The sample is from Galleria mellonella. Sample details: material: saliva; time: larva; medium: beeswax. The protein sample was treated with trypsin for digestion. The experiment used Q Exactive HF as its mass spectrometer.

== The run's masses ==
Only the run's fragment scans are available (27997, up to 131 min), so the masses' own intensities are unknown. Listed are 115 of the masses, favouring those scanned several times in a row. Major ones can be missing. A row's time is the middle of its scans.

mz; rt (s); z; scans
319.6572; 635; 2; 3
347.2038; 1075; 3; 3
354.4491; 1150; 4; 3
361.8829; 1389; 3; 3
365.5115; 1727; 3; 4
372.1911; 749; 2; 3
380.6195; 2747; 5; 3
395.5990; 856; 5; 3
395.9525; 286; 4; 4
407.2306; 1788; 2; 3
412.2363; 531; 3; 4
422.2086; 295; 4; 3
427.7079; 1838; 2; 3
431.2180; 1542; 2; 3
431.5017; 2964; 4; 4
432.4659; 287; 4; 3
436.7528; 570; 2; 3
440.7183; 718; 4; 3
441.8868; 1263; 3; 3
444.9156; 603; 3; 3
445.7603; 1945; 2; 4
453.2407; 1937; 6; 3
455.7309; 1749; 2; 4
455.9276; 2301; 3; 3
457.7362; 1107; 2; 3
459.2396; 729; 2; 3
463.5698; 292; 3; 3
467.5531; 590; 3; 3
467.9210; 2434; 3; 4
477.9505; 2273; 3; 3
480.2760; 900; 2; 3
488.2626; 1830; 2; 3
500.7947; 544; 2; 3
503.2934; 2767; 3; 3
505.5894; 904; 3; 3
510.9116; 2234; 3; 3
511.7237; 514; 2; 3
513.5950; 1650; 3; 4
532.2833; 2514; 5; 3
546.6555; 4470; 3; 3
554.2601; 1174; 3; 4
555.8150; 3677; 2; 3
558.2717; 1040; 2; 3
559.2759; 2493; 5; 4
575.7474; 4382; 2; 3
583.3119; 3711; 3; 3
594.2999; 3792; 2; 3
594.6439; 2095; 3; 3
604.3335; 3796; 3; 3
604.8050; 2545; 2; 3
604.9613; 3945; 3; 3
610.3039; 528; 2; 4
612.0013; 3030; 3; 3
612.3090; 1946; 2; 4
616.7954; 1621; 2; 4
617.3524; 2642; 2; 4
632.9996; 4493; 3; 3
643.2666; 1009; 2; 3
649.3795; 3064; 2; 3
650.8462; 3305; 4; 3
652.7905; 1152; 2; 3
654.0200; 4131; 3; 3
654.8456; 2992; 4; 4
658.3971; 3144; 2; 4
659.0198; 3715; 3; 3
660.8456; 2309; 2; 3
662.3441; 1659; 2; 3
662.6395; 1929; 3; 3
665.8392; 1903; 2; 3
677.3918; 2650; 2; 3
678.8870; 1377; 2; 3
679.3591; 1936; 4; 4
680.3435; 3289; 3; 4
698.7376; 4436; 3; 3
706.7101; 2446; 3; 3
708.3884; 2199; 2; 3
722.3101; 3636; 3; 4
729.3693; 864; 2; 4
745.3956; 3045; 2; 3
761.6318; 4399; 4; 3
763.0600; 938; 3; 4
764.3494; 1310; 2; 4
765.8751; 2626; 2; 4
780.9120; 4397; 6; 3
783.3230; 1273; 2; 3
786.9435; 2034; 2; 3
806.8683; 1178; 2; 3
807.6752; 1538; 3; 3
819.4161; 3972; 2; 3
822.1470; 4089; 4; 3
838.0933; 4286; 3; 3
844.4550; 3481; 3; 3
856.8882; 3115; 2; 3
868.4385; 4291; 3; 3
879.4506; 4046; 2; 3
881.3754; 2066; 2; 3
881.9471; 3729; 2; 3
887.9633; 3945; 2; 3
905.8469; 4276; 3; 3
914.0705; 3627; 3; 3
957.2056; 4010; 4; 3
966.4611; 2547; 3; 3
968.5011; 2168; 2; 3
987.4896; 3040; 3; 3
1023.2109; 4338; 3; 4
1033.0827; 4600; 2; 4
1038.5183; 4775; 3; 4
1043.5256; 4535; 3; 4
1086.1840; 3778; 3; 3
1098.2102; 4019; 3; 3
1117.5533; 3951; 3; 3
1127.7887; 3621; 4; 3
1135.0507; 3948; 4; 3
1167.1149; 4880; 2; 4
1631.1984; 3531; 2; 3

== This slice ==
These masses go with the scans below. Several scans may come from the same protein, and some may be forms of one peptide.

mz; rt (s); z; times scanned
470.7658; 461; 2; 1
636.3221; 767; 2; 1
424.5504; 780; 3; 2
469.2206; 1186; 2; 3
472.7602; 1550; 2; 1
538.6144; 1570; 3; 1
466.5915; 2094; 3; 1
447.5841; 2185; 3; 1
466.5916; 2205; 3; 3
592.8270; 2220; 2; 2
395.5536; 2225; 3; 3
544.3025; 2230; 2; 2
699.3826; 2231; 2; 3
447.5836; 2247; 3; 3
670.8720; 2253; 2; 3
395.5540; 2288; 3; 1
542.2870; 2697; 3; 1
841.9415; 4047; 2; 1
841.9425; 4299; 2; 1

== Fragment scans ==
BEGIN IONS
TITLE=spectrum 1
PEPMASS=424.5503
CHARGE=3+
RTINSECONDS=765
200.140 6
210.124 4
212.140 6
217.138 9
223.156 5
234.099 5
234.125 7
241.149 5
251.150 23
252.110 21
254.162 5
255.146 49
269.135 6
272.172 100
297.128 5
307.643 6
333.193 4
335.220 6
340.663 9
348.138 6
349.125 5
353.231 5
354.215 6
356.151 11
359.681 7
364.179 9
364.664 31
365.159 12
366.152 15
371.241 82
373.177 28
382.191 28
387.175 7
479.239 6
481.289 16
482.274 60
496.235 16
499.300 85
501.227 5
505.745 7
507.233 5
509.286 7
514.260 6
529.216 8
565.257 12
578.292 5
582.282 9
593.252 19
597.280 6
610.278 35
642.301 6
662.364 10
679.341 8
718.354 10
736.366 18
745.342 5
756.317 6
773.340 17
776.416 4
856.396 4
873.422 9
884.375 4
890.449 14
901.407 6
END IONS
Best match: MLHNNYQVPR (0.99)
Protein: Acidic juvenile hormone-suppressible protein 1 (LOC113516266, A0ABM3N002)
Explained peaks: a(2) at 217.138, internal-LH-CO at 223.156, internal-LH at 251.150, internal-HN at 252.110, y(2)-H2O at 254.162, y(2)-NH3 at 255.146, y(2) at 272.172, b(5)-NH3++ at 297.128, y(3)-H2O at 353.231, y(3)-NH3 at 354.215, b(3)-H2O at 364.179, internal-HNN at 366.152, y(3) at 371.241, b(3) at 382.191, b(6)++ at 387.175, internal-LHNN at 479.239, y(4)-H2O at 481.289, y(4)-NH3 at 482.274, b(4) at 496.235, y(4) at 499.300, y(8)-NH3++ at 505.745, y(8)++ at 514.260, internal-HNNY at 529.216, a(5) at 582.282, b(5)-NH3 at 593.252, b(5) at 610.278, y(5) at 662.364, a(6) at 745.342, b(6)-NH3 at 756.317, b(6) at 773.340, y(7)-NH3 at 873.422, b(7)-NH3 at 884.375, y(7) at 890.449, b(7) at 901.407

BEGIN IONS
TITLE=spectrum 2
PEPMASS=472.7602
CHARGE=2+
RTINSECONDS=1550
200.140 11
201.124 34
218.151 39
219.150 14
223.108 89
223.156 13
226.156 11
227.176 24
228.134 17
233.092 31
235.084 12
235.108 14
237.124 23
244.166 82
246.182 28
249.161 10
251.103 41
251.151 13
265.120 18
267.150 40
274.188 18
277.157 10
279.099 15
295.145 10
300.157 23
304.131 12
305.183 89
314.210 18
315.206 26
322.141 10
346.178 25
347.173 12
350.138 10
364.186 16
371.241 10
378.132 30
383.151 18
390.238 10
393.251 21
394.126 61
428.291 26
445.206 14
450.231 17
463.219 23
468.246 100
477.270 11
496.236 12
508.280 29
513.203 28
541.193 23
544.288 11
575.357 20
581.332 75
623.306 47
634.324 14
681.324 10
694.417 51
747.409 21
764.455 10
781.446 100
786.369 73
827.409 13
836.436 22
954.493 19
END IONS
Best match: YSLLYSAK (0.99)
Protein: Acidic juvenile hormone-suppressible protein 1 (LOC113516266, A0ABM3N002)
Explained peaks: y(2)-H2O at 200.140, y(2)-NH3 at 201.124, y(2) at 218.151, a(2) at 223.108, internal-LL at 227.176, b(2)-H2O at 233.092, internal-LY-CO at 249.161, b(2) at 251.103, internal-LY at 277.157, internal-YSA-H2O at 304.131, y(3) at 305.183, internal-SLL at 314.210, internal-YSA at 322.141, b(3)-H2O at 346.178, b(3) at 364.186, internal-LLY at 390.238, y(4)-H2O at 450.231, y(4) at 468.246, b(4) at 477.270, y(5) at 581.332, y(6) at 694.417, y(7) at 781.446

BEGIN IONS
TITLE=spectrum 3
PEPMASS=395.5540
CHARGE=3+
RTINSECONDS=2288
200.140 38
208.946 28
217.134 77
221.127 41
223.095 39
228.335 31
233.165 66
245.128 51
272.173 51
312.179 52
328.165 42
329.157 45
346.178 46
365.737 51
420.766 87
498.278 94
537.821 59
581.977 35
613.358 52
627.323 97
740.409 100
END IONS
Best match: PFTVLESVHR (0.99)
Protein: Acidic juvenile hormone-suppressible protein 1 (LOC113516266, A0ABM3N002)
Explained peaks: a(2) at 217.134, b(2) at 245.128, y(2) at 312.179, b(3)-H2O at 328.165, b(3) at 346.178, y(4) at 498.278, y(5) at 627.323, y(6) at 740.409

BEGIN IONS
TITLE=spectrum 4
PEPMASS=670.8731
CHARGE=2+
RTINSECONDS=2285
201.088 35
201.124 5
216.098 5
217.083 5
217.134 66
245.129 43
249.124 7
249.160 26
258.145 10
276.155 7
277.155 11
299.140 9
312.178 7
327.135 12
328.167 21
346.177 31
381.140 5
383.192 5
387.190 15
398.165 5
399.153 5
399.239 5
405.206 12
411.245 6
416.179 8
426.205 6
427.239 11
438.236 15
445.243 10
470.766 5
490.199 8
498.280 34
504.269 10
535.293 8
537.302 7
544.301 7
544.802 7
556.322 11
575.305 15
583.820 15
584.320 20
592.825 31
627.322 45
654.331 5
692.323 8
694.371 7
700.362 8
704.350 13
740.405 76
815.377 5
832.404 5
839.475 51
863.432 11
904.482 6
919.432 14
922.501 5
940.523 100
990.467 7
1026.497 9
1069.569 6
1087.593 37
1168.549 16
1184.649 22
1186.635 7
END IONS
Compared with scan 3, this peptide measures about 156.09 Da heavier. Recurring here: that scan's y(2), y(4), y(5) and y(6).
Best match: GVPFTVLESVHR (0.99)
Protein: Acidic juvenile hormone-suppressible protein 1 (LOC113516266, A0ABM3N002)
Explained peaks: internal-TV at 201.124, internal-ES at 217.083, internal-PF-CO at 217.134, internal-PF at 245.129, internal-FT at 249.124, y(2) at 312.178, internal-PFT-H2O at 328.167, internal-PFT at 346.177, y(3) at 411.245, internal-VPFT at 445.243, y(8)++ at 470.766, y(4) at 498.280, y(9)-H2O++ at 535.293, y(9)++ at 544.301, y(9)++ isotope at 544.802, b(11)++ at 583.820, b(11)++ isotope at 584.320, y(10)++ at 592.825, y(5) at 627.322, y(6) at 740.405, y(7) at 839.475, y(8) at 940.523, y(9) at 1087.593, y(10) at 1184.649
Probably mixed in: YIQATDLSEASQEAVEEK [z=3] - y(2) at 276.155, b(2) at 277.155, y(4) at 504.269, y(5) at 575.305, b(6) at 692.323, y(6) at 704.350, y(7) at 832.404

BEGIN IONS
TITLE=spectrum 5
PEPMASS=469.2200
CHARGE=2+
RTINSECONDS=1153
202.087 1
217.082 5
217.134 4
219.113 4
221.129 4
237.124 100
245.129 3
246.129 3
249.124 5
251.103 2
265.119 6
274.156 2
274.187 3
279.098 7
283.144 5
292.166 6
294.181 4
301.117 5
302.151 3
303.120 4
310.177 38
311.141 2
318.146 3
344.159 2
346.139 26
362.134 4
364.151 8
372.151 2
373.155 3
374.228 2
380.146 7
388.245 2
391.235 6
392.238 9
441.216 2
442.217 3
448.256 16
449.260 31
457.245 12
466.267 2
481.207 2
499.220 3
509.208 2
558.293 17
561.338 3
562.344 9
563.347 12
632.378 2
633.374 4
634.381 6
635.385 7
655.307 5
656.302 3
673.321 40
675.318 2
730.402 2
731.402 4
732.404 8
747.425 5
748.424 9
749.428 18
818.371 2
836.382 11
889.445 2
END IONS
Best match: TYDTFYK (0.99)
Protein: Acidic juvenile hormone-suppressible protein 1 (LOC113516266, A0ABM3N002)
Explained peaks: internal-DT at 217.082, internal-TF-CO at 221.129, a(2) at 237.124, internal-TF at 249.124, internal-YD-CO at 251.103, b(2) at 265.119, internal-YD at 279.098, internal-FY-CO at 283.144, y(2)-H2O at 292.166, y(2) at 310.177, internal-FY at 311.141, internal-DTF-H2O at 346.139, b(3)-H2O at 362.134, internal-DTF at 364.151, b(3) at 380.146, y(3) at 457.245, y(4) at 558.293, y(5)-H2O at 655.307, y(5) at 673.321, y(6)-H2O at 818.371, y(6) at 836.382

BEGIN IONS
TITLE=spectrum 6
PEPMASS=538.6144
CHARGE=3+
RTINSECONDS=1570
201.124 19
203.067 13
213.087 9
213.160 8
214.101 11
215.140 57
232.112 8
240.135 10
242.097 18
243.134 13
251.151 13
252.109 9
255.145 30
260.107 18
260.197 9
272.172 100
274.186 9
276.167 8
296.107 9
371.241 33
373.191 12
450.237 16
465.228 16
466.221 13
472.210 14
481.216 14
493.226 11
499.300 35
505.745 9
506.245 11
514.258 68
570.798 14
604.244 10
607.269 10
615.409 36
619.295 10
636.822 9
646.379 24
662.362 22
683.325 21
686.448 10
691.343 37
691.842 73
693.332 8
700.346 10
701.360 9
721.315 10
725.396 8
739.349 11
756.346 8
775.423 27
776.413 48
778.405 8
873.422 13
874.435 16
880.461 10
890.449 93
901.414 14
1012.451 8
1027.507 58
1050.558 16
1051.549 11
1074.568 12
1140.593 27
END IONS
Against scan 1, this peptide measures about 342.19 Da heavier. Recurring here: scan 1's y(2), y(3), y(4), y(5), y(7) and y(8)++.
Best match: TIQMLHNNYQVPR (0.99)
Protein: Acidic juvenile hormone-suppressible protein 1 (LOC113516266, A0ABM3N002)
Explained peaks: b(2) at 215.140, internal-QM-CO at 232.112, internal-LH at 251.151, internal-HN at 252.109, y(2)-NH3 at 255.145, internal-QM at 260.107, y(2) at 272.172, y(3) at 371.241, internal-IQM at 373.191, y(4) at 499.300, y(8)-NH3++ at 505.745, y(8)-NH3++ isotope at 506.245, y(8)++ at 514.258, y(9)++ at 570.798, y(5) at 662.362, y(11)-NH3++ at 691.842, y(11)++ at 700.346, y(6) at 776.413, y(7)-NH3 at 873.422, y(7) at 890.449, y(8) at 1027.507, y(9) at 1140.593

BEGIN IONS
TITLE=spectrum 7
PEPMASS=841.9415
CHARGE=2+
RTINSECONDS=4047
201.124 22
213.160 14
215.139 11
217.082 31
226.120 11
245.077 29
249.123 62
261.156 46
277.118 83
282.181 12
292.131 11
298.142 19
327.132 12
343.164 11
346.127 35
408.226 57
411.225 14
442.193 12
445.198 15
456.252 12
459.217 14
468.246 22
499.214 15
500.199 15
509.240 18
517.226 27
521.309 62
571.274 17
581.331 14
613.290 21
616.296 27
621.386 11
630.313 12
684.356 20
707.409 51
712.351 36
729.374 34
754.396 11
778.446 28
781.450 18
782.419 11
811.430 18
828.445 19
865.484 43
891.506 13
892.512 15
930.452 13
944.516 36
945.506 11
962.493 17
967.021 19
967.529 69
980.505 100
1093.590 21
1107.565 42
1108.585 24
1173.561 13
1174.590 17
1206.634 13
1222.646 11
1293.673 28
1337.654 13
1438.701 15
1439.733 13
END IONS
Relative to scan 2, the neutral mass is about 738.36 Da heavier. The peaks in common include scan 2's y(4), y(5) and y(7).
Best match: FEISVYYSLLYSAK (0.99)
Protein: Acidic juvenile hormone-suppressible protein 1 (LOC113516266, A0ABM3N002)
Explained peaks: y(2)-NH3 at 201.124, a(2) at 249.123, b(2) at 277.118, b(4)-H2O at 459.217, y(4) at 468.246, y(5) at 581.331, y(7) at 781.450, y(8) at 944.516, y(9) at 1107.565, y(10) at 1206.634, y(11) at 1293.673

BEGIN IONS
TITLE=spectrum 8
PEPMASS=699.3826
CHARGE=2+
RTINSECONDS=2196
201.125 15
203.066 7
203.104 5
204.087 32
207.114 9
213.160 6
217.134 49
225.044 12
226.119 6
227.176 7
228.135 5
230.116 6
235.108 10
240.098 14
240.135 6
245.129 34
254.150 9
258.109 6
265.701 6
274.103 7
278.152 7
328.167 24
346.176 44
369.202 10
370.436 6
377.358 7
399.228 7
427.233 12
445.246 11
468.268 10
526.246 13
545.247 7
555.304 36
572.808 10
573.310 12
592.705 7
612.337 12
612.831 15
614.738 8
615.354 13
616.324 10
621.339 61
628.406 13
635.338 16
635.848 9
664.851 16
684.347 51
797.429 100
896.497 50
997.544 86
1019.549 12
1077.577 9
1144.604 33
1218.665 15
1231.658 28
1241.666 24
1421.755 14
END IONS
Relative to scan 4, the neutral mass is about 57.02 Da heavier. Shifted by that mass: scan 4's y(2) to 369.202, y(3) to 468.268, y(4) to 555.304, y(5) to 684.347, y(6) to 797.429.
Best match: GVPFTVLESVH[+57.0215]R (0.75)
Protein: Acidic juvenile hormone-suppressible protein 1 (LOC113516266, A0ABM3N002), if the peptide is right
Explained peaks: internal-TV at 201.125, internal-VL at 213.160, internal-PF-CO at 217.134, internal-PF at 245.129, b(3) at 254.150, internal-PFT-H2O at 328.167, internal-PFT at 346.176, y(2) at 369.202, internal-VPFT at 445.246, y(3) at 468.268, y(4) at 555.304, y(9)++ at 572.808, y(9)++ isotope at 573.310, y(10)-H2O++ at 612.337, y(10)-NH3++ at 612.831, y(10)++ at 621.339, y(5) at 684.347, y(6) at 797.429, y(7) at 896.497, y(8) at 997.544, y(9) at 1144.604, y(10) at 1241.666

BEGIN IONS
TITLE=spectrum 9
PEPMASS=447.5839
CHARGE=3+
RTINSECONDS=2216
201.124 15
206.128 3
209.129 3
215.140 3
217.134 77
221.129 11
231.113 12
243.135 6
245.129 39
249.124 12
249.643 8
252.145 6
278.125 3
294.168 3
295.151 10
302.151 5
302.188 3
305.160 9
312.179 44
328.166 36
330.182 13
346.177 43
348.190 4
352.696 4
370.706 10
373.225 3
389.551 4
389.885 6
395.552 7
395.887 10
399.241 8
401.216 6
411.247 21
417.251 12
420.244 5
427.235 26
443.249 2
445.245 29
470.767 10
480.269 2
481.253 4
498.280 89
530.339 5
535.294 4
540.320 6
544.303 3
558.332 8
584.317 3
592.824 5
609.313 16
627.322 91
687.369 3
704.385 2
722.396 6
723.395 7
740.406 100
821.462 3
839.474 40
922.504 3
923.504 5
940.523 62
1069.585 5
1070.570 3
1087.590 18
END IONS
The same neutral mass as scan 4, in a different charge state. Recurring here: scan 4's y(5), y(6), y(7), y(8), y(8)++, y(9), y(9)++ and y(10)++.
Best match: GVPFTVLESVHR (0.99)
Protein: Acidic juvenile hormone-suppressible protein 1 (LOC113516266, A0ABM3N002)
Explained peaks: internal-TV at 201.124, y(3)++ at 206.128, internal-LE-CO at 215.140, internal-PF-CO at 217.134, internal-FT-CO at 221.129, internal-FT-H2O at 231.113, internal-LE at 243.135, internal-PF at 245.129, internal-FT at 249.124, y(4)++ at 249.643, y(2)-H2O at 294.168, y(2)-NH3 at 295.151, y(5)-H2O++ at 305.160, y(2) at 312.179, internal-PFT-H2O at 328.166, internal-FTV-H2O at 330.182, internal-PFT at 346.177, internal-FTV at 348.190, y(6)++ at 370.706, a(4) at 373.225, y(10)+++ at 395.552, y(10)+++ isotope at 395.887, b(4) at 401.216, y(3) at 411.247, y(7)++ at 420.244, internal-TVLE at 443.249, internal-VPFT at 445.245, y(8)++ at 470.767, y(4)-H2O at 480.269, y(4)-NH3 at 481.253, y(4) at 498.280, y(9)-H2O++ at 535.294, y(9)++ at 544.303, internal-PFTVL at 558.332, y(10)-NH3++ at 584.317, y(10)++ at 592.824, y(5)-H2O at 609.313, y(5) at 627.322, internal-PFTVLE at 687.369, y(6)-H2O at 722.396, y(6) at 740.406, y(7)-H2O at 821.462, y(7) at 839.474, y(8)-H2O at 922.504, y(8)-NH3 at 923.504, y(8) at 940.523, y(9)-H2O at 1069.585, y(9)-NH3 at 1070.570, y(9) at 1087.590

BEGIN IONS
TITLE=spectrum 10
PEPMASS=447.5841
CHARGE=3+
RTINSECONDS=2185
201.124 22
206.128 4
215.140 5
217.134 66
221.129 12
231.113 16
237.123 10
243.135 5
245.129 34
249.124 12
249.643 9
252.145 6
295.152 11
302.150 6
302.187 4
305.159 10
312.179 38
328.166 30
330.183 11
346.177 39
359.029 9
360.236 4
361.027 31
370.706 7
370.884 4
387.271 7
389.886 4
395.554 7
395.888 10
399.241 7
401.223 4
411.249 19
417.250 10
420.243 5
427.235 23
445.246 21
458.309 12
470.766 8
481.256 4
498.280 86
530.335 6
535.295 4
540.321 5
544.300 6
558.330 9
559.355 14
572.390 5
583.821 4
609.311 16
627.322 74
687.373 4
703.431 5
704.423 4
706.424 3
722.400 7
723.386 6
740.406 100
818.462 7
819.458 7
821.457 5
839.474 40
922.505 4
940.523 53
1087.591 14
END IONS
Same precursor as scan 9. Recurring here: scan 9's y(6)++, y(7), y(7)++, y(8), y(8)++, y(9), y(9)++ and y(10)+++.
Best match: GVPFTVLESVHR (0.99)
Protein: Acidic juvenile hormone-suppressible protein 1 (LOC113516266, A0ABM3N002)
Explained peaks: internal-TV at 201.124, y(3)++ at 206.128, internal-LE-CO at 215.140, internal-PF-CO at 217.134, internal-FT-CO at 221.129, internal-FT-H2O at 231.113, internal-LE at 243.135, internal-PF at 245.129, internal-FT at 249.124, y(4)++ at 249.643, y(2)-NH3 at 295.152, y(5)-H2O++ at 305.159, y(2) at 312.179, internal-PFT-H2O at 328.166, internal-PFT at 346.177, y(6)++ at 370.706, y(10)+++ at 395.554, y(10)+++ isotope at 395.888, b(4) at 401.223, y(3) at 411.249, y(7)++ at 420.243, internal-VPFT at 445.246, y(8)++ at 470.766, y(4)-NH3 at 481.256, y(4) at 498.280, y(9)-H2O++ at 535.295, y(9)++ at 544.300, internal-PFTVL at 558.330, b(11)++ at 583.821, y(5)-H2O at 609.311, y(5) at 627.322, internal-PFTVLE at 687.373, y(6)-H2O at 722.400, y(6)-NH3 at 723.386, y(6) at 740.406, y(7)-H2O at 821.457, y(7) at 839.474, y(8)-H2O at 922.505, y(8) at 940.523, y(9) at 1087.591
Probably mixed in: EGFTALVR [z=2] - y(3) at 387.271, y(4) at 458.309, y(5) at 559.355, y(6) at 706.424

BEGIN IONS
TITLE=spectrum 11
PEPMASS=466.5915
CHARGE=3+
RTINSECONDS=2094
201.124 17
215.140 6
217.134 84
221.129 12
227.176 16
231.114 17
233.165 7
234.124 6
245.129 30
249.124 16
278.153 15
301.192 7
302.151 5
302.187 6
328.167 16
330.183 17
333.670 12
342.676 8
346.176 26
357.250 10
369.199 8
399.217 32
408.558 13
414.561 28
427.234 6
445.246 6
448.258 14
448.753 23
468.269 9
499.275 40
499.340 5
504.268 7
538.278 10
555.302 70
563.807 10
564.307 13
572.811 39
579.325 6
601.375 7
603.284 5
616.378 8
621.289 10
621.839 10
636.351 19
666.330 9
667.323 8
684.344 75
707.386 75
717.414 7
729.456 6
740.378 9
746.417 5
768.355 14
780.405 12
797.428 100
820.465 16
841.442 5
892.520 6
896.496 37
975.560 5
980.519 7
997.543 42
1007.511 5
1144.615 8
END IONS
Relative to scan 4, the neutral mass is about 57.02 Da heavier. Shifted by that mass: scan 4's y(2) to 369.199, y(3) to 468.269, y(4) to 555.302, y(5) to 684.344, y(6) to 797.428.
Best match: GVPFTVLESVH[+57.0215]R (0.75)
Protein: Acidic juvenile hormone-suppressible protein 1 (LOC113516266, A0ABM3N002), if the peptide is right
Explained peaks: internal-TV at 201.124, internal-PF-CO at 217.134, internal-FT-CO at 221.129, internal-FT-H2O at 231.114, internal-PF at 245.129, internal-FT at 249.124, y(4)++ at 278.153, internal-PFT-H2O at 328.167, y(5)-H2O++ at 333.670, y(5)++ at 342.676, internal-PFT at 346.176, y(2) at 369.199, y(6)++ at 399.217, y(10)+++ at 414.561, internal-VPFT at 445.246, y(7)++ at 448.753, y(3) at 468.269, y(8)++ at 499.275, y(4)-NH3 at 538.278, y(4) at 555.302, y(9)-H2O++ at 563.807, y(9)-H2O++ isotope at 564.307, y(9)++ at 572.811, y(5)-H2O at 666.330, y(5)-NH3 at 667.323, y(5) at 684.344, y(6)-NH3 at 780.405, y(6) at 797.428, y(7) at 896.496, y(8)-NH3 at 980.519, y(8) at 997.543, y(9) at 1144.615

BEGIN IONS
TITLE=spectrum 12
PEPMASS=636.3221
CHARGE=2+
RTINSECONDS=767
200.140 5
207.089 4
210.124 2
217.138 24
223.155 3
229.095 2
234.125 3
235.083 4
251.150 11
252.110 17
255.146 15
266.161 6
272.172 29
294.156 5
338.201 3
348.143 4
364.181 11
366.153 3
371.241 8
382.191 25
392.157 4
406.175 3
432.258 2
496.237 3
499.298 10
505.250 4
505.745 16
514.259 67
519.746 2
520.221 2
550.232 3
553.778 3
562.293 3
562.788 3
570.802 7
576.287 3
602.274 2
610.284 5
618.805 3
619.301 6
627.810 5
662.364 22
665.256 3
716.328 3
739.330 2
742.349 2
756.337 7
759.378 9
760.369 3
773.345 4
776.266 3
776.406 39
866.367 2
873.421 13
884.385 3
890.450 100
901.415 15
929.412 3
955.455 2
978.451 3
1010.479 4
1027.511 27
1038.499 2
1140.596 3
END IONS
Same neutral mass as scan 1, in a different charge state and at about the same time. Shared peaks include scan 1's b(5), b(6), y(2), y(3), y(4), y(5), y(7) and y(8)++.
Best match: MLHNNYQVPR (0.99)
Protein: Acidic juvenile hormone-suppressible protein 1 (LOC113516266, A0ABM3N002)
Explained peaks: a(2) at 217.138, internal-LH-CO at 223.155, internal-NN at 229.095, internal-LH at 251.150, internal-HN at 252.110, y(2)-NH3 at 255.146, y(2) at 272.172, b(3)-H2O at 364.181, internal-HNN at 366.153, y(3) at 371.241, b(3) at 382.191, internal-NNY at 392.157, internal-NYQ at 406.175, b(4) at 496.237, y(4) at 499.298, y(8)-NH3++ at 505.745, y(8)++ at 514.259, internal-NNYQ at 520.221, y(9)-NH3++ at 562.293, y(9)++ at 570.802, b(5) at 610.284, precursor-NH3++ at 627.810, y(5) at 662.364, y(6)-NH3 at 759.378, b(6) at 773.345, y(6) at 776.406, y(7)-NH3 at 873.421, b(7)-NH3 at 884.385, y(7) at 890.450, y(8)-NH3 at 1010.479, y(8) at 1027.511, y(9) at 1140.596

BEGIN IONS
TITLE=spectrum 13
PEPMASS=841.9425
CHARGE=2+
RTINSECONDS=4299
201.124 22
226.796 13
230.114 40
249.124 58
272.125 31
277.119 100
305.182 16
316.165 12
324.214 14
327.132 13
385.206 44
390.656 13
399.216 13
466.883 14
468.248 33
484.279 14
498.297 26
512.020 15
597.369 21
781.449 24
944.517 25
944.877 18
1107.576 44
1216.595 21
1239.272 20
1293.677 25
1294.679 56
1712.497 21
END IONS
Same precursor as scan 7, but 4 min later. The peaks in common include that scan's b(2), y(4), y(7), y(8), y(9) and y(11).
Best match: FEISVYYSLLYSAK (0.99)
Protein: Acidic juvenile hormone-suppressible protein 1 (LOC113516266, A0ABM3N002)
Explained peaks: y(2)-NH3 at 201.124, a(2) at 249.124, b(2) at 277.119, y(3) at 305.182, internal-YY at 327.132, y(4) at 468.248, y(7) at 781.449, y(8) at 944.517, y(9) at 1107.576, y(11) at 1293.677

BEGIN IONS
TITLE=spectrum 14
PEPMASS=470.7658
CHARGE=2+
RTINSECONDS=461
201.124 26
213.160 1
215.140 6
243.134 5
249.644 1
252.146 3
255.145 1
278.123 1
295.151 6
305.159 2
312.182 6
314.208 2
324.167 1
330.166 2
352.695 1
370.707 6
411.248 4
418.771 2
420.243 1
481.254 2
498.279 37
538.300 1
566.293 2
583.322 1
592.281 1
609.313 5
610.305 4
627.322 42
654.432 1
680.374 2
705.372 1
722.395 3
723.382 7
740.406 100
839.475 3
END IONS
Against scan 3, the neutral mass is about 244.12 Da lighter. Shared peaks include scan 3's y(2), y(4), y(5) and y(6).
Best match: TVLESVHR (0.99)
Protein: Acidic juvenile hormone-suppressible protein 1 (LOC113516266, A0ABM3N002)
Explained peaks: b(2) at 201.124, internal-VL at 213.160, internal-LE-CO at 215.140, internal-LE at 243.134, y(4)++ at 249.644, y(2)-NH3 at 295.151, y(5)-H2O++ at 305.159, y(2) at 312.182, b(3) at 314.208, internal-SVH at 324.167, internal-LES at 330.166, y(6)++ at 370.707, y(3) at 411.248, y(7)++ at 420.243, y(4)-NH3 at 481.254, y(4) at 498.279, y(5)-H2O at 609.313, y(5) at 627.322, y(6)-H2O at 722.395, y(6)-NH3 at 723.382, y(6) at 740.406, y(7) at 839.475

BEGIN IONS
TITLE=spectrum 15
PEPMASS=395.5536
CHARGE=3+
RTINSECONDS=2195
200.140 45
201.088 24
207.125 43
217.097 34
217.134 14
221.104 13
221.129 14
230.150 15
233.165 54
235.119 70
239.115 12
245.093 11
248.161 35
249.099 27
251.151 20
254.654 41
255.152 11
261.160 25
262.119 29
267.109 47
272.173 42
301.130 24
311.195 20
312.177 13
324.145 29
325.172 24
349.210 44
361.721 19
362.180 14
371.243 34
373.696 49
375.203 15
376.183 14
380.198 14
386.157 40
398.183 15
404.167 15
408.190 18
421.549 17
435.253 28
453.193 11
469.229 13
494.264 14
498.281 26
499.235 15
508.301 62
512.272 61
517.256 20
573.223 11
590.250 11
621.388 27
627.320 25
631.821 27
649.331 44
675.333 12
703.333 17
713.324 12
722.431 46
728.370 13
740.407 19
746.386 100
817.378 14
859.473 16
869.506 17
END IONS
The same precursor as scan 3, but 2 min earlier. The peaks in common include that scan's y(2), y(4), y(5) and y(6).
Best match: PFTVLESVHR (0.50)
Protein: Acidic juvenile hormone-suppressible protein 1 (LOC113516266, A0ABM3N002), if the peptide is right
Explained peaks: a(2) at 217.134, y(2) at 312.177, y(4) at 498.281, y(5) at 627.320, y(6) at 740.407

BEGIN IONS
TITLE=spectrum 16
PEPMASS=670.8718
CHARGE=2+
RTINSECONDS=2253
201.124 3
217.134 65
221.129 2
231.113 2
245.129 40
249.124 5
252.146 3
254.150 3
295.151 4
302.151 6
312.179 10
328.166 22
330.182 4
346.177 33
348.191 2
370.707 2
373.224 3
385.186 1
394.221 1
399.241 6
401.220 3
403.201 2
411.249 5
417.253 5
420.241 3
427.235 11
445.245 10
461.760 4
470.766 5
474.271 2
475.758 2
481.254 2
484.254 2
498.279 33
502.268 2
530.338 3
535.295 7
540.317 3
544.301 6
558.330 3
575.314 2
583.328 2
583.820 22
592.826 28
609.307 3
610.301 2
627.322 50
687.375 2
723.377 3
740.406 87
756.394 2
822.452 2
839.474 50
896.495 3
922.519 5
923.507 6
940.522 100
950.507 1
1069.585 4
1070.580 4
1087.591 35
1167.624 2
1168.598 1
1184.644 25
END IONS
The same neutral mass as scan 9, in a different charge state. The peaks in common include that scan's y(6)++, y(7), y(7)++, y(8), y(8)++, y(9), y(9)++ and y(10)++.
Best match: GVPFTVLESVHR (0.99)
Protein: Acidic juvenile hormone-suppressible protein 1 (LOC113516266, A0ABM3N002)
Explained peaks: internal-TV at 201.124, internal-PF-CO at 217.134, internal-FT-CO at 221.129, internal-FT-H2O at 231.113, internal-PF at 245.129, internal-FT at 249.124, b(3) at 254.150, y(2)-NH3 at 295.151, y(2) at 312.179, internal-PFT-H2O at 328.166, internal-FTV-H2O at 330.182, internal-PFT at 346.177, internal-FTV at 348.191, y(6)++ at 370.707, a(4) at 373.224, y(3)-NH3 at 394.221, b(4) at 401.220, y(3) at 411.249, y(7)++ at 420.241, internal-VPFT at 445.245, y(8)-H2O++ at 461.760, y(8)++ at 470.766, a(5) at 474.271, y(4)-NH3 at 481.254, b(5)-H2O at 484.254, y(4) at 498.279, b(5) at 502.268, y(9)-H2O++ at 535.295, y(9)++ at 544.301, internal-PFTVL at 558.330, b(6)-H2O at 583.328, b(11)++ at 583.820, y(10)++ at 592.826, y(5)-H2O at 609.307, y(5)-NH3 at 610.301, y(5) at 627.322, internal-PFTVLE at 687.375, y(6)-NH3 at 723.377, y(6) at 740.406, y(7)-NH3 at 822.452, y(7) at 839.474, y(8)-H2O at 922.519, y(8) at 940.522, y(9)-H2O at 1069.585, y(9)-H2O isotope at 1070.580, y(9) at 1087.591, y(10)-NH3 at 1167.624, y(10) at 1184.644

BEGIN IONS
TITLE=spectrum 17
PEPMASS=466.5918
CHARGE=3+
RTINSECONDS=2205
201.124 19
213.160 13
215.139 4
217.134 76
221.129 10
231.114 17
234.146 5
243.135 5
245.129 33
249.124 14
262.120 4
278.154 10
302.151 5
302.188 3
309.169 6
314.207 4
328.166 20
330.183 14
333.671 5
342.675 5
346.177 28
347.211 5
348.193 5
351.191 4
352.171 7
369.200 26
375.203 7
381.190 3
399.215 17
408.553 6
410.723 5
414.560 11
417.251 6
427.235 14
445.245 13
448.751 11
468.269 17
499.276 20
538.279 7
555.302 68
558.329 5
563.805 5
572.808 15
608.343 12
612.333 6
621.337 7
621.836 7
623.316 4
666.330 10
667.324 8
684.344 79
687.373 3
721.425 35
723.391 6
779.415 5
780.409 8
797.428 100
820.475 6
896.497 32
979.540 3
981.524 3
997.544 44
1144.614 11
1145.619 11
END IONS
Relative to scan 4, this peptide measures about 57.02 Da heavier. Shifted by that mass: that scan's y(2) to 369.200, y(3) to 468.269, y(4) to 555.302, y(5) to 684.344, y(6) to 797.428.
Best match: GVPFTVLESVH[+57.0215]R (0.75)
Protein: Acidic juvenile hormone-suppressible protein 1 (LOC113516266, A0ABM3N002), if the peptide is right
Explained peaks: internal-TV at 201.124, internal-VL at 213.160, internal-LE-CO at 215.139, internal-PF-CO at 217.134, internal-FT-CO at 221.129, internal-FT-H2O at 231.114, internal-LE at 243.135, internal-PF at 245.129, internal-FT at 249.124, y(4)++ at 278.154, internal-TVL at 314.207, internal-PFT-H2O at 328.166, internal-FTV-H2O at 330.183, y(5)-H2O++ at 333.671, y(5)++ at 342.675, internal-PFT at 346.177, internal-FTV at 348.193, y(2)-H2O at 351.191, y(2)-NH3 at 352.171, y(2) at 369.200, internal-SVH[+57.0215] at 381.190, y(6)++ at 399.215, y(10)+++ at 414.560, internal-VPFT at 445.245, y(7)++ at 448.751, y(3) at 468.269, y(8)++ at 499.276, y(4)-NH3 at 538.279, y(4) at 555.302, internal-PFTVL at 558.329, y(9)-H2O++ at 563.805, y(9)++ at 572.808, y(10)++ at 621.337, y(10)++ isotope at 621.836, y(5)-H2O at 666.330, y(5)-NH3 at 667.324, y(5) at 684.344, internal-PFTVLE at 687.373, y(6)-H2O at 779.415, y(6) at 797.428, y(7) at 896.497, y(8)-H2O at 979.540, y(8) at 997.544, y(9) at 1144.614, y(9) isotope at 1145.619

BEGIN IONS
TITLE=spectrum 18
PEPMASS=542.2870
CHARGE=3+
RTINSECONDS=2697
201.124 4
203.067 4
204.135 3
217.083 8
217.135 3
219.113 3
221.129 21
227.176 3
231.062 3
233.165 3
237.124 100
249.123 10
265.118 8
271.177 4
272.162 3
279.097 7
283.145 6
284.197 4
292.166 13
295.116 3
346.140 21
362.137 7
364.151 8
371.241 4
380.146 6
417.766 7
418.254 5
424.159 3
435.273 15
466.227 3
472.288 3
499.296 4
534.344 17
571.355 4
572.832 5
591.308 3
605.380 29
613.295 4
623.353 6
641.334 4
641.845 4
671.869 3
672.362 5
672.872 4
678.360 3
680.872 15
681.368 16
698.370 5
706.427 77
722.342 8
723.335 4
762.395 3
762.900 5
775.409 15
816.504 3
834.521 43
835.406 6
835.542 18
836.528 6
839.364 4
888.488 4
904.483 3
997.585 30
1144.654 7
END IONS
Relative to scan 5, this peptide measures about 687.41 Da heavier. The peaks in common include that scan's b(2) and b(3). Shifted by that mass: scan 5's y(2) to 997.585 (y(8) here), y(3) to 1144.654 (y(9) here).
Best match: TYDTFYKTAVFLR (0.99)
Protein: Acidic juvenile hormone-suppressible protein 1 (LOC113516266, A0ABM3N002)
Explained peaks: internal-DT at 217.083, internal-TF-CO at 221.129, a(2) at 237.124, internal-TF at 249.123, b(2) at 265.118, y(2)-NH3 at 271.177, internal-TAV at 272.162, internal-YD at 279.097, internal-YK at 292.166, internal-DTF-H2O at 346.140, b(3)-H2O at 362.137, internal-DTF at 364.151, b(3) at 380.146, y(7)++ at 417.766, y(3) at 435.273, y(8)++ at 499.296, y(4) at 534.344, y(9)++ at 572.832, y(5) at 605.380, y(10)++ at 623.353, y(11)-H2O++ at 671.869, y(11)-NH3++ at 672.362, y(11)++ at 680.872, y(11)++ isotope at 681.368, y(6) at 706.427, y(12)++ at 762.395, y(12)++ isotope at 762.900, y(7)-H2O at 816.504, y(7) at 834.521, y(8) at 997.585, y(9) at 1144.654

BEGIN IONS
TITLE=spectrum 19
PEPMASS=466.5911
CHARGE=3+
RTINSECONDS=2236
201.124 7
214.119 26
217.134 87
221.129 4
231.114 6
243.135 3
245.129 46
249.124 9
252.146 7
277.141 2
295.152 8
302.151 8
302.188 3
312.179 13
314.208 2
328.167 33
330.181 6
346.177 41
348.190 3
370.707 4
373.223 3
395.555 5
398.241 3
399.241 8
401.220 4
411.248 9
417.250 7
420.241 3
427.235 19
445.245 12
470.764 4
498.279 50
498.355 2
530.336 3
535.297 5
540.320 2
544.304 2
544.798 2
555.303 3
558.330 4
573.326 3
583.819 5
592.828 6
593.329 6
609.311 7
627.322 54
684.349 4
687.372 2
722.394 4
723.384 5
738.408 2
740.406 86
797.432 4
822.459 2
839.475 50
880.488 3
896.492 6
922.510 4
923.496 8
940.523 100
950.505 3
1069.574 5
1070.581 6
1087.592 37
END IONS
Best match: no reliable match

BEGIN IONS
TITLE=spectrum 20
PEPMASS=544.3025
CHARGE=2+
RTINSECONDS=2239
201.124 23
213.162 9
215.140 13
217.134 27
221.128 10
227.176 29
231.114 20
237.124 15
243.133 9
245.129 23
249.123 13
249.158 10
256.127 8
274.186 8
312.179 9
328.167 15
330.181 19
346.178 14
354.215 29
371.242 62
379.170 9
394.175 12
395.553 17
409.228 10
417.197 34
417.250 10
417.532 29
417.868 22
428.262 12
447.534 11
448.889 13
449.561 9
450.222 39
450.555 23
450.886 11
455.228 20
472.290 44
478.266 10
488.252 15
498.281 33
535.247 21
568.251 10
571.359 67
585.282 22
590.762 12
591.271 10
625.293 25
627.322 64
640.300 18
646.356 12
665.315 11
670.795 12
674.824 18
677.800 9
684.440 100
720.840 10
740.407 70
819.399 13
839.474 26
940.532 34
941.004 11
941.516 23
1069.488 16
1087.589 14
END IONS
Relative to scan 3, the neutral mass is about 97.05 Da lighter. Shared peaks include that scan's y(2), y(4), y(5) and y(6). Shifted by that mass: that scan's b(3) to 249.123 (b(2) here).
Best match: FTVLESVHR (0.99)
Protein: Acidic juvenile hormone-suppressible protein 1 (LOC113516266, A0ABM3N002)
Explained peaks: a(2) at 221.128, b(2)-H2O at 231.114, b(2) at 249.123, y(2) at 312.179, b(3)-H2O at 330.181, y(4) at 498.281, y(5) at 627.322, y(6) at 740.407, y(7) at 839.474, y(8) at 940.532, precursor at 1087.589

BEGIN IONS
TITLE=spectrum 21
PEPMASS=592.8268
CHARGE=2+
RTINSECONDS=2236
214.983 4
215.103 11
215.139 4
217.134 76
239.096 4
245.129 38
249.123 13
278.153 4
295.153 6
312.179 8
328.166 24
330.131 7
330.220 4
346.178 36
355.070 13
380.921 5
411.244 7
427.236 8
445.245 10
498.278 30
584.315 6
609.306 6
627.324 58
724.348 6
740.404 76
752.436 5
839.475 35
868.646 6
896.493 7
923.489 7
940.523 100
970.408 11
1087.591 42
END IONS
Same neutral mass as scan 3, in a different charge state. Recurring here: that scan's b(2), b(3), y(2), y(4), y(5) and y(6).
Best match: PFTVLESVHR (0.99)
Protein: Acidic juvenile hormone-suppressible protein 1 (LOC113516266, A0ABM3N002)
Explained peaks: a(2) at 217.134, b(2) at 245.129, internal-FT at 249.123, y(2)-NH3 at 295.153, y(2) at 312.179, b(3)-H2O at 328.166, b(3) at 346.178, y(3) at 411.244, b(4)-H2O at 427.236, b(4) at 445.245, y(4) at 498.278, precursor-NH3++ at 584.315, y(5)-H2O at 609.306, y(5) at 627.324, y(6) at 740.404, y(7) at 839.475, y(8)-NH3 at 923.489, y(8) at 940.523, y(9) at 1087.591

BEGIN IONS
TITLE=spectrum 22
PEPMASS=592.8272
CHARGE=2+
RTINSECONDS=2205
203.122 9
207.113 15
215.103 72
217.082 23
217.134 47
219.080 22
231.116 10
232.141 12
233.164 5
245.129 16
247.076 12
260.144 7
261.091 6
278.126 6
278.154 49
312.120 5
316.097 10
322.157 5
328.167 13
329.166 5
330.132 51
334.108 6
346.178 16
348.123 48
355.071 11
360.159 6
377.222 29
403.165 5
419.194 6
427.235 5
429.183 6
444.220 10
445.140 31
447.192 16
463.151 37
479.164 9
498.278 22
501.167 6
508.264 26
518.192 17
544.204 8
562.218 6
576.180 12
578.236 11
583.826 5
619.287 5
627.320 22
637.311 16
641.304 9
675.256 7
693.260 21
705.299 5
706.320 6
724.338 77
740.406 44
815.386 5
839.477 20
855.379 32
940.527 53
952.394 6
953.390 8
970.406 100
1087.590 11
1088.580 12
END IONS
The same neutral mass as scan 3, at another charge. Shared peaks include scan 3's b(2), b(3), y(4), y(5) and y(6).
Best match: PFTVLESVHR (0.99)
Protein: Acidic juvenile hormone-suppressible protein 1 (LOC113516266, A0ABM3N002)
Explained peaks: a(2) at 217.134, b(2) at 245.129, b(3)-H2O at 328.167, b(3) at 346.178, b(4)-H2O at 427.235, y(4) at 498.278, precursor-H2O++ at 583.826, y(5) at 627.320, y(6) at 740.406, y(7) at 839.477, y(8) at 940.527, y(9) at 1087.590

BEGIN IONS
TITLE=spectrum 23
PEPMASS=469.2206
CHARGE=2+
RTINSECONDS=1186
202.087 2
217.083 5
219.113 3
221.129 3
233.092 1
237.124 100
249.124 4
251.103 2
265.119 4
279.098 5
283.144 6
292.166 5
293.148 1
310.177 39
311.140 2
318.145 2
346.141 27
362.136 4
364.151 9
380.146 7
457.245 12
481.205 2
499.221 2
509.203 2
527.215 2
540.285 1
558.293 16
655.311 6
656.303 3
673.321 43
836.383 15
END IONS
Same precursor as scan 5. Shared peaks include scan 5's b(2), b(3), y(2), y(3), y(4), y(5) and y(6).
Best match: TYDTFYK (0.99)
Protein: Acidic juvenile hormone-suppressible protein 1 (LOC113516266, A0ABM3N002)
Explained peaks: internal-DT at 217.083, internal-TF-CO at 221.129, a(2) at 237.124, internal-TF at 249.124, internal-YD-CO at 251.103, b(2) at 265.119, internal-YD at 279.098, internal-FY-CO at 283.144, y(2)-H2O at 292.166, y(2)-NH3 at 293.148, y(2) at 310.177, internal-FY at 311.140, internal-DTF-H2O at 346.141, b(3)-H2O at 362.136, internal-DTF at 364.151, b(3) at 380.146, y(3) at 457.245, internal-YDTF at 527.215, y(4)-H2O at 540.285, y(4) at 558.293, y(5)-H2O at 655.311, y(5) at 673.321, y(6) at 836.383

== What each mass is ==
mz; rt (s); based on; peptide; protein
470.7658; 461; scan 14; TVLESVHR; Acidic juvenile hormone-suppressible protein 1 (A0ABM3N002)
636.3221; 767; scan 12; MLHNNYQVPR; Acidic juvenile hormone-suppressible protein 1 (A0ABM3N002)
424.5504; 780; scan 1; MLHNNYQVPR; Acidic juvenile hormone-suppressible protein 1 (A0ABM3N002)
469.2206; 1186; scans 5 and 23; TYDTFYK; Acidic juvenile hormone-suppressible protein 1 (A0ABM3N002)
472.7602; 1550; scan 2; YSLLYSAK; Acidic juvenile hormone-suppressible protein 1 (A0ABM3N002)
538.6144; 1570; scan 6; TIQMLHNNYQVPR; Acidic juvenile hormone-suppressible protein 1 (A0ABM3N002)
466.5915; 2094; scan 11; GVPFTVLESVH[+57.0215]R (uncertain); Acidic juvenile hormone-suppressible protein 1 (A0ABM3N002), if the peptide is right
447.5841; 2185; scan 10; GVPFTVLESVHR; Acidic juvenile hormone-suppressible protein 1 (A0ABM3N002)
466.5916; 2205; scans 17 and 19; GVPFTVLESVH[+57.0215]R (uncertain); Acidic juvenile hormone-suppressible protein 1 (A0ABM3N002), if the peptide is right
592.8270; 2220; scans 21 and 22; PFTVLESVHR; Acidic juvenile hormone-suppressible protein 1 (A0ABM3N002)
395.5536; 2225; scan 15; PFTVLESVHR (uncertain); Acidic juvenile hormone-suppressible protein 1 (A0ABM3N002), if the peptide is right
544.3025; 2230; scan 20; FTVLESVHR; Acidic juvenile hormone-suppressible protein 1 (A0ABM3N002)
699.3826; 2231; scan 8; GVPFTVLESVH[+57.0215]R (uncertain); Acidic juvenile hormone-suppressible protein 1 (A0ABM3N002), if the peptide is right
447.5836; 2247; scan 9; GVPFTVLESVHR; Acidic juvenile hormone-suppressible protein 1 (A0ABM3N002)
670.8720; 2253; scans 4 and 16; GVPFTVLESVHR; Acidic juvenile hormone-suppressible protein 1 (A0ABM3N002)
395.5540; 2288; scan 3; PFTVLESVHR; Acidic juvenile hormone-suppressible protein 1 (A0ABM3N002)
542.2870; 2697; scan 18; TYDTFYKTAVFLR; Acidic juvenile hormone-suppressible protein 1 (A0ABM3N002)
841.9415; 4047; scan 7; FEISVYYSLLYSAK; Acidic juvenile hormone-suppressible protein 1 (A0ABM3N002)
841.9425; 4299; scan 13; FEISVYYSLLYSAK; Acidic juvenile hormone-suppressible protein 1 (A0ABM3N002)

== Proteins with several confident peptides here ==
- Scans 1, 2, 3, 4, 5, 6, 7, 9, 10, 12, 13, 14, 16, 18, 20, 21, 22 and 23: 10 peptides of Acidic juvenile hormone-suppressible protein 1 (LOC113516266, A0ABM3N002). These scans cover residues 80-131 of its 706 residues. Scans 8, 11, 15 and 17 may belong here too.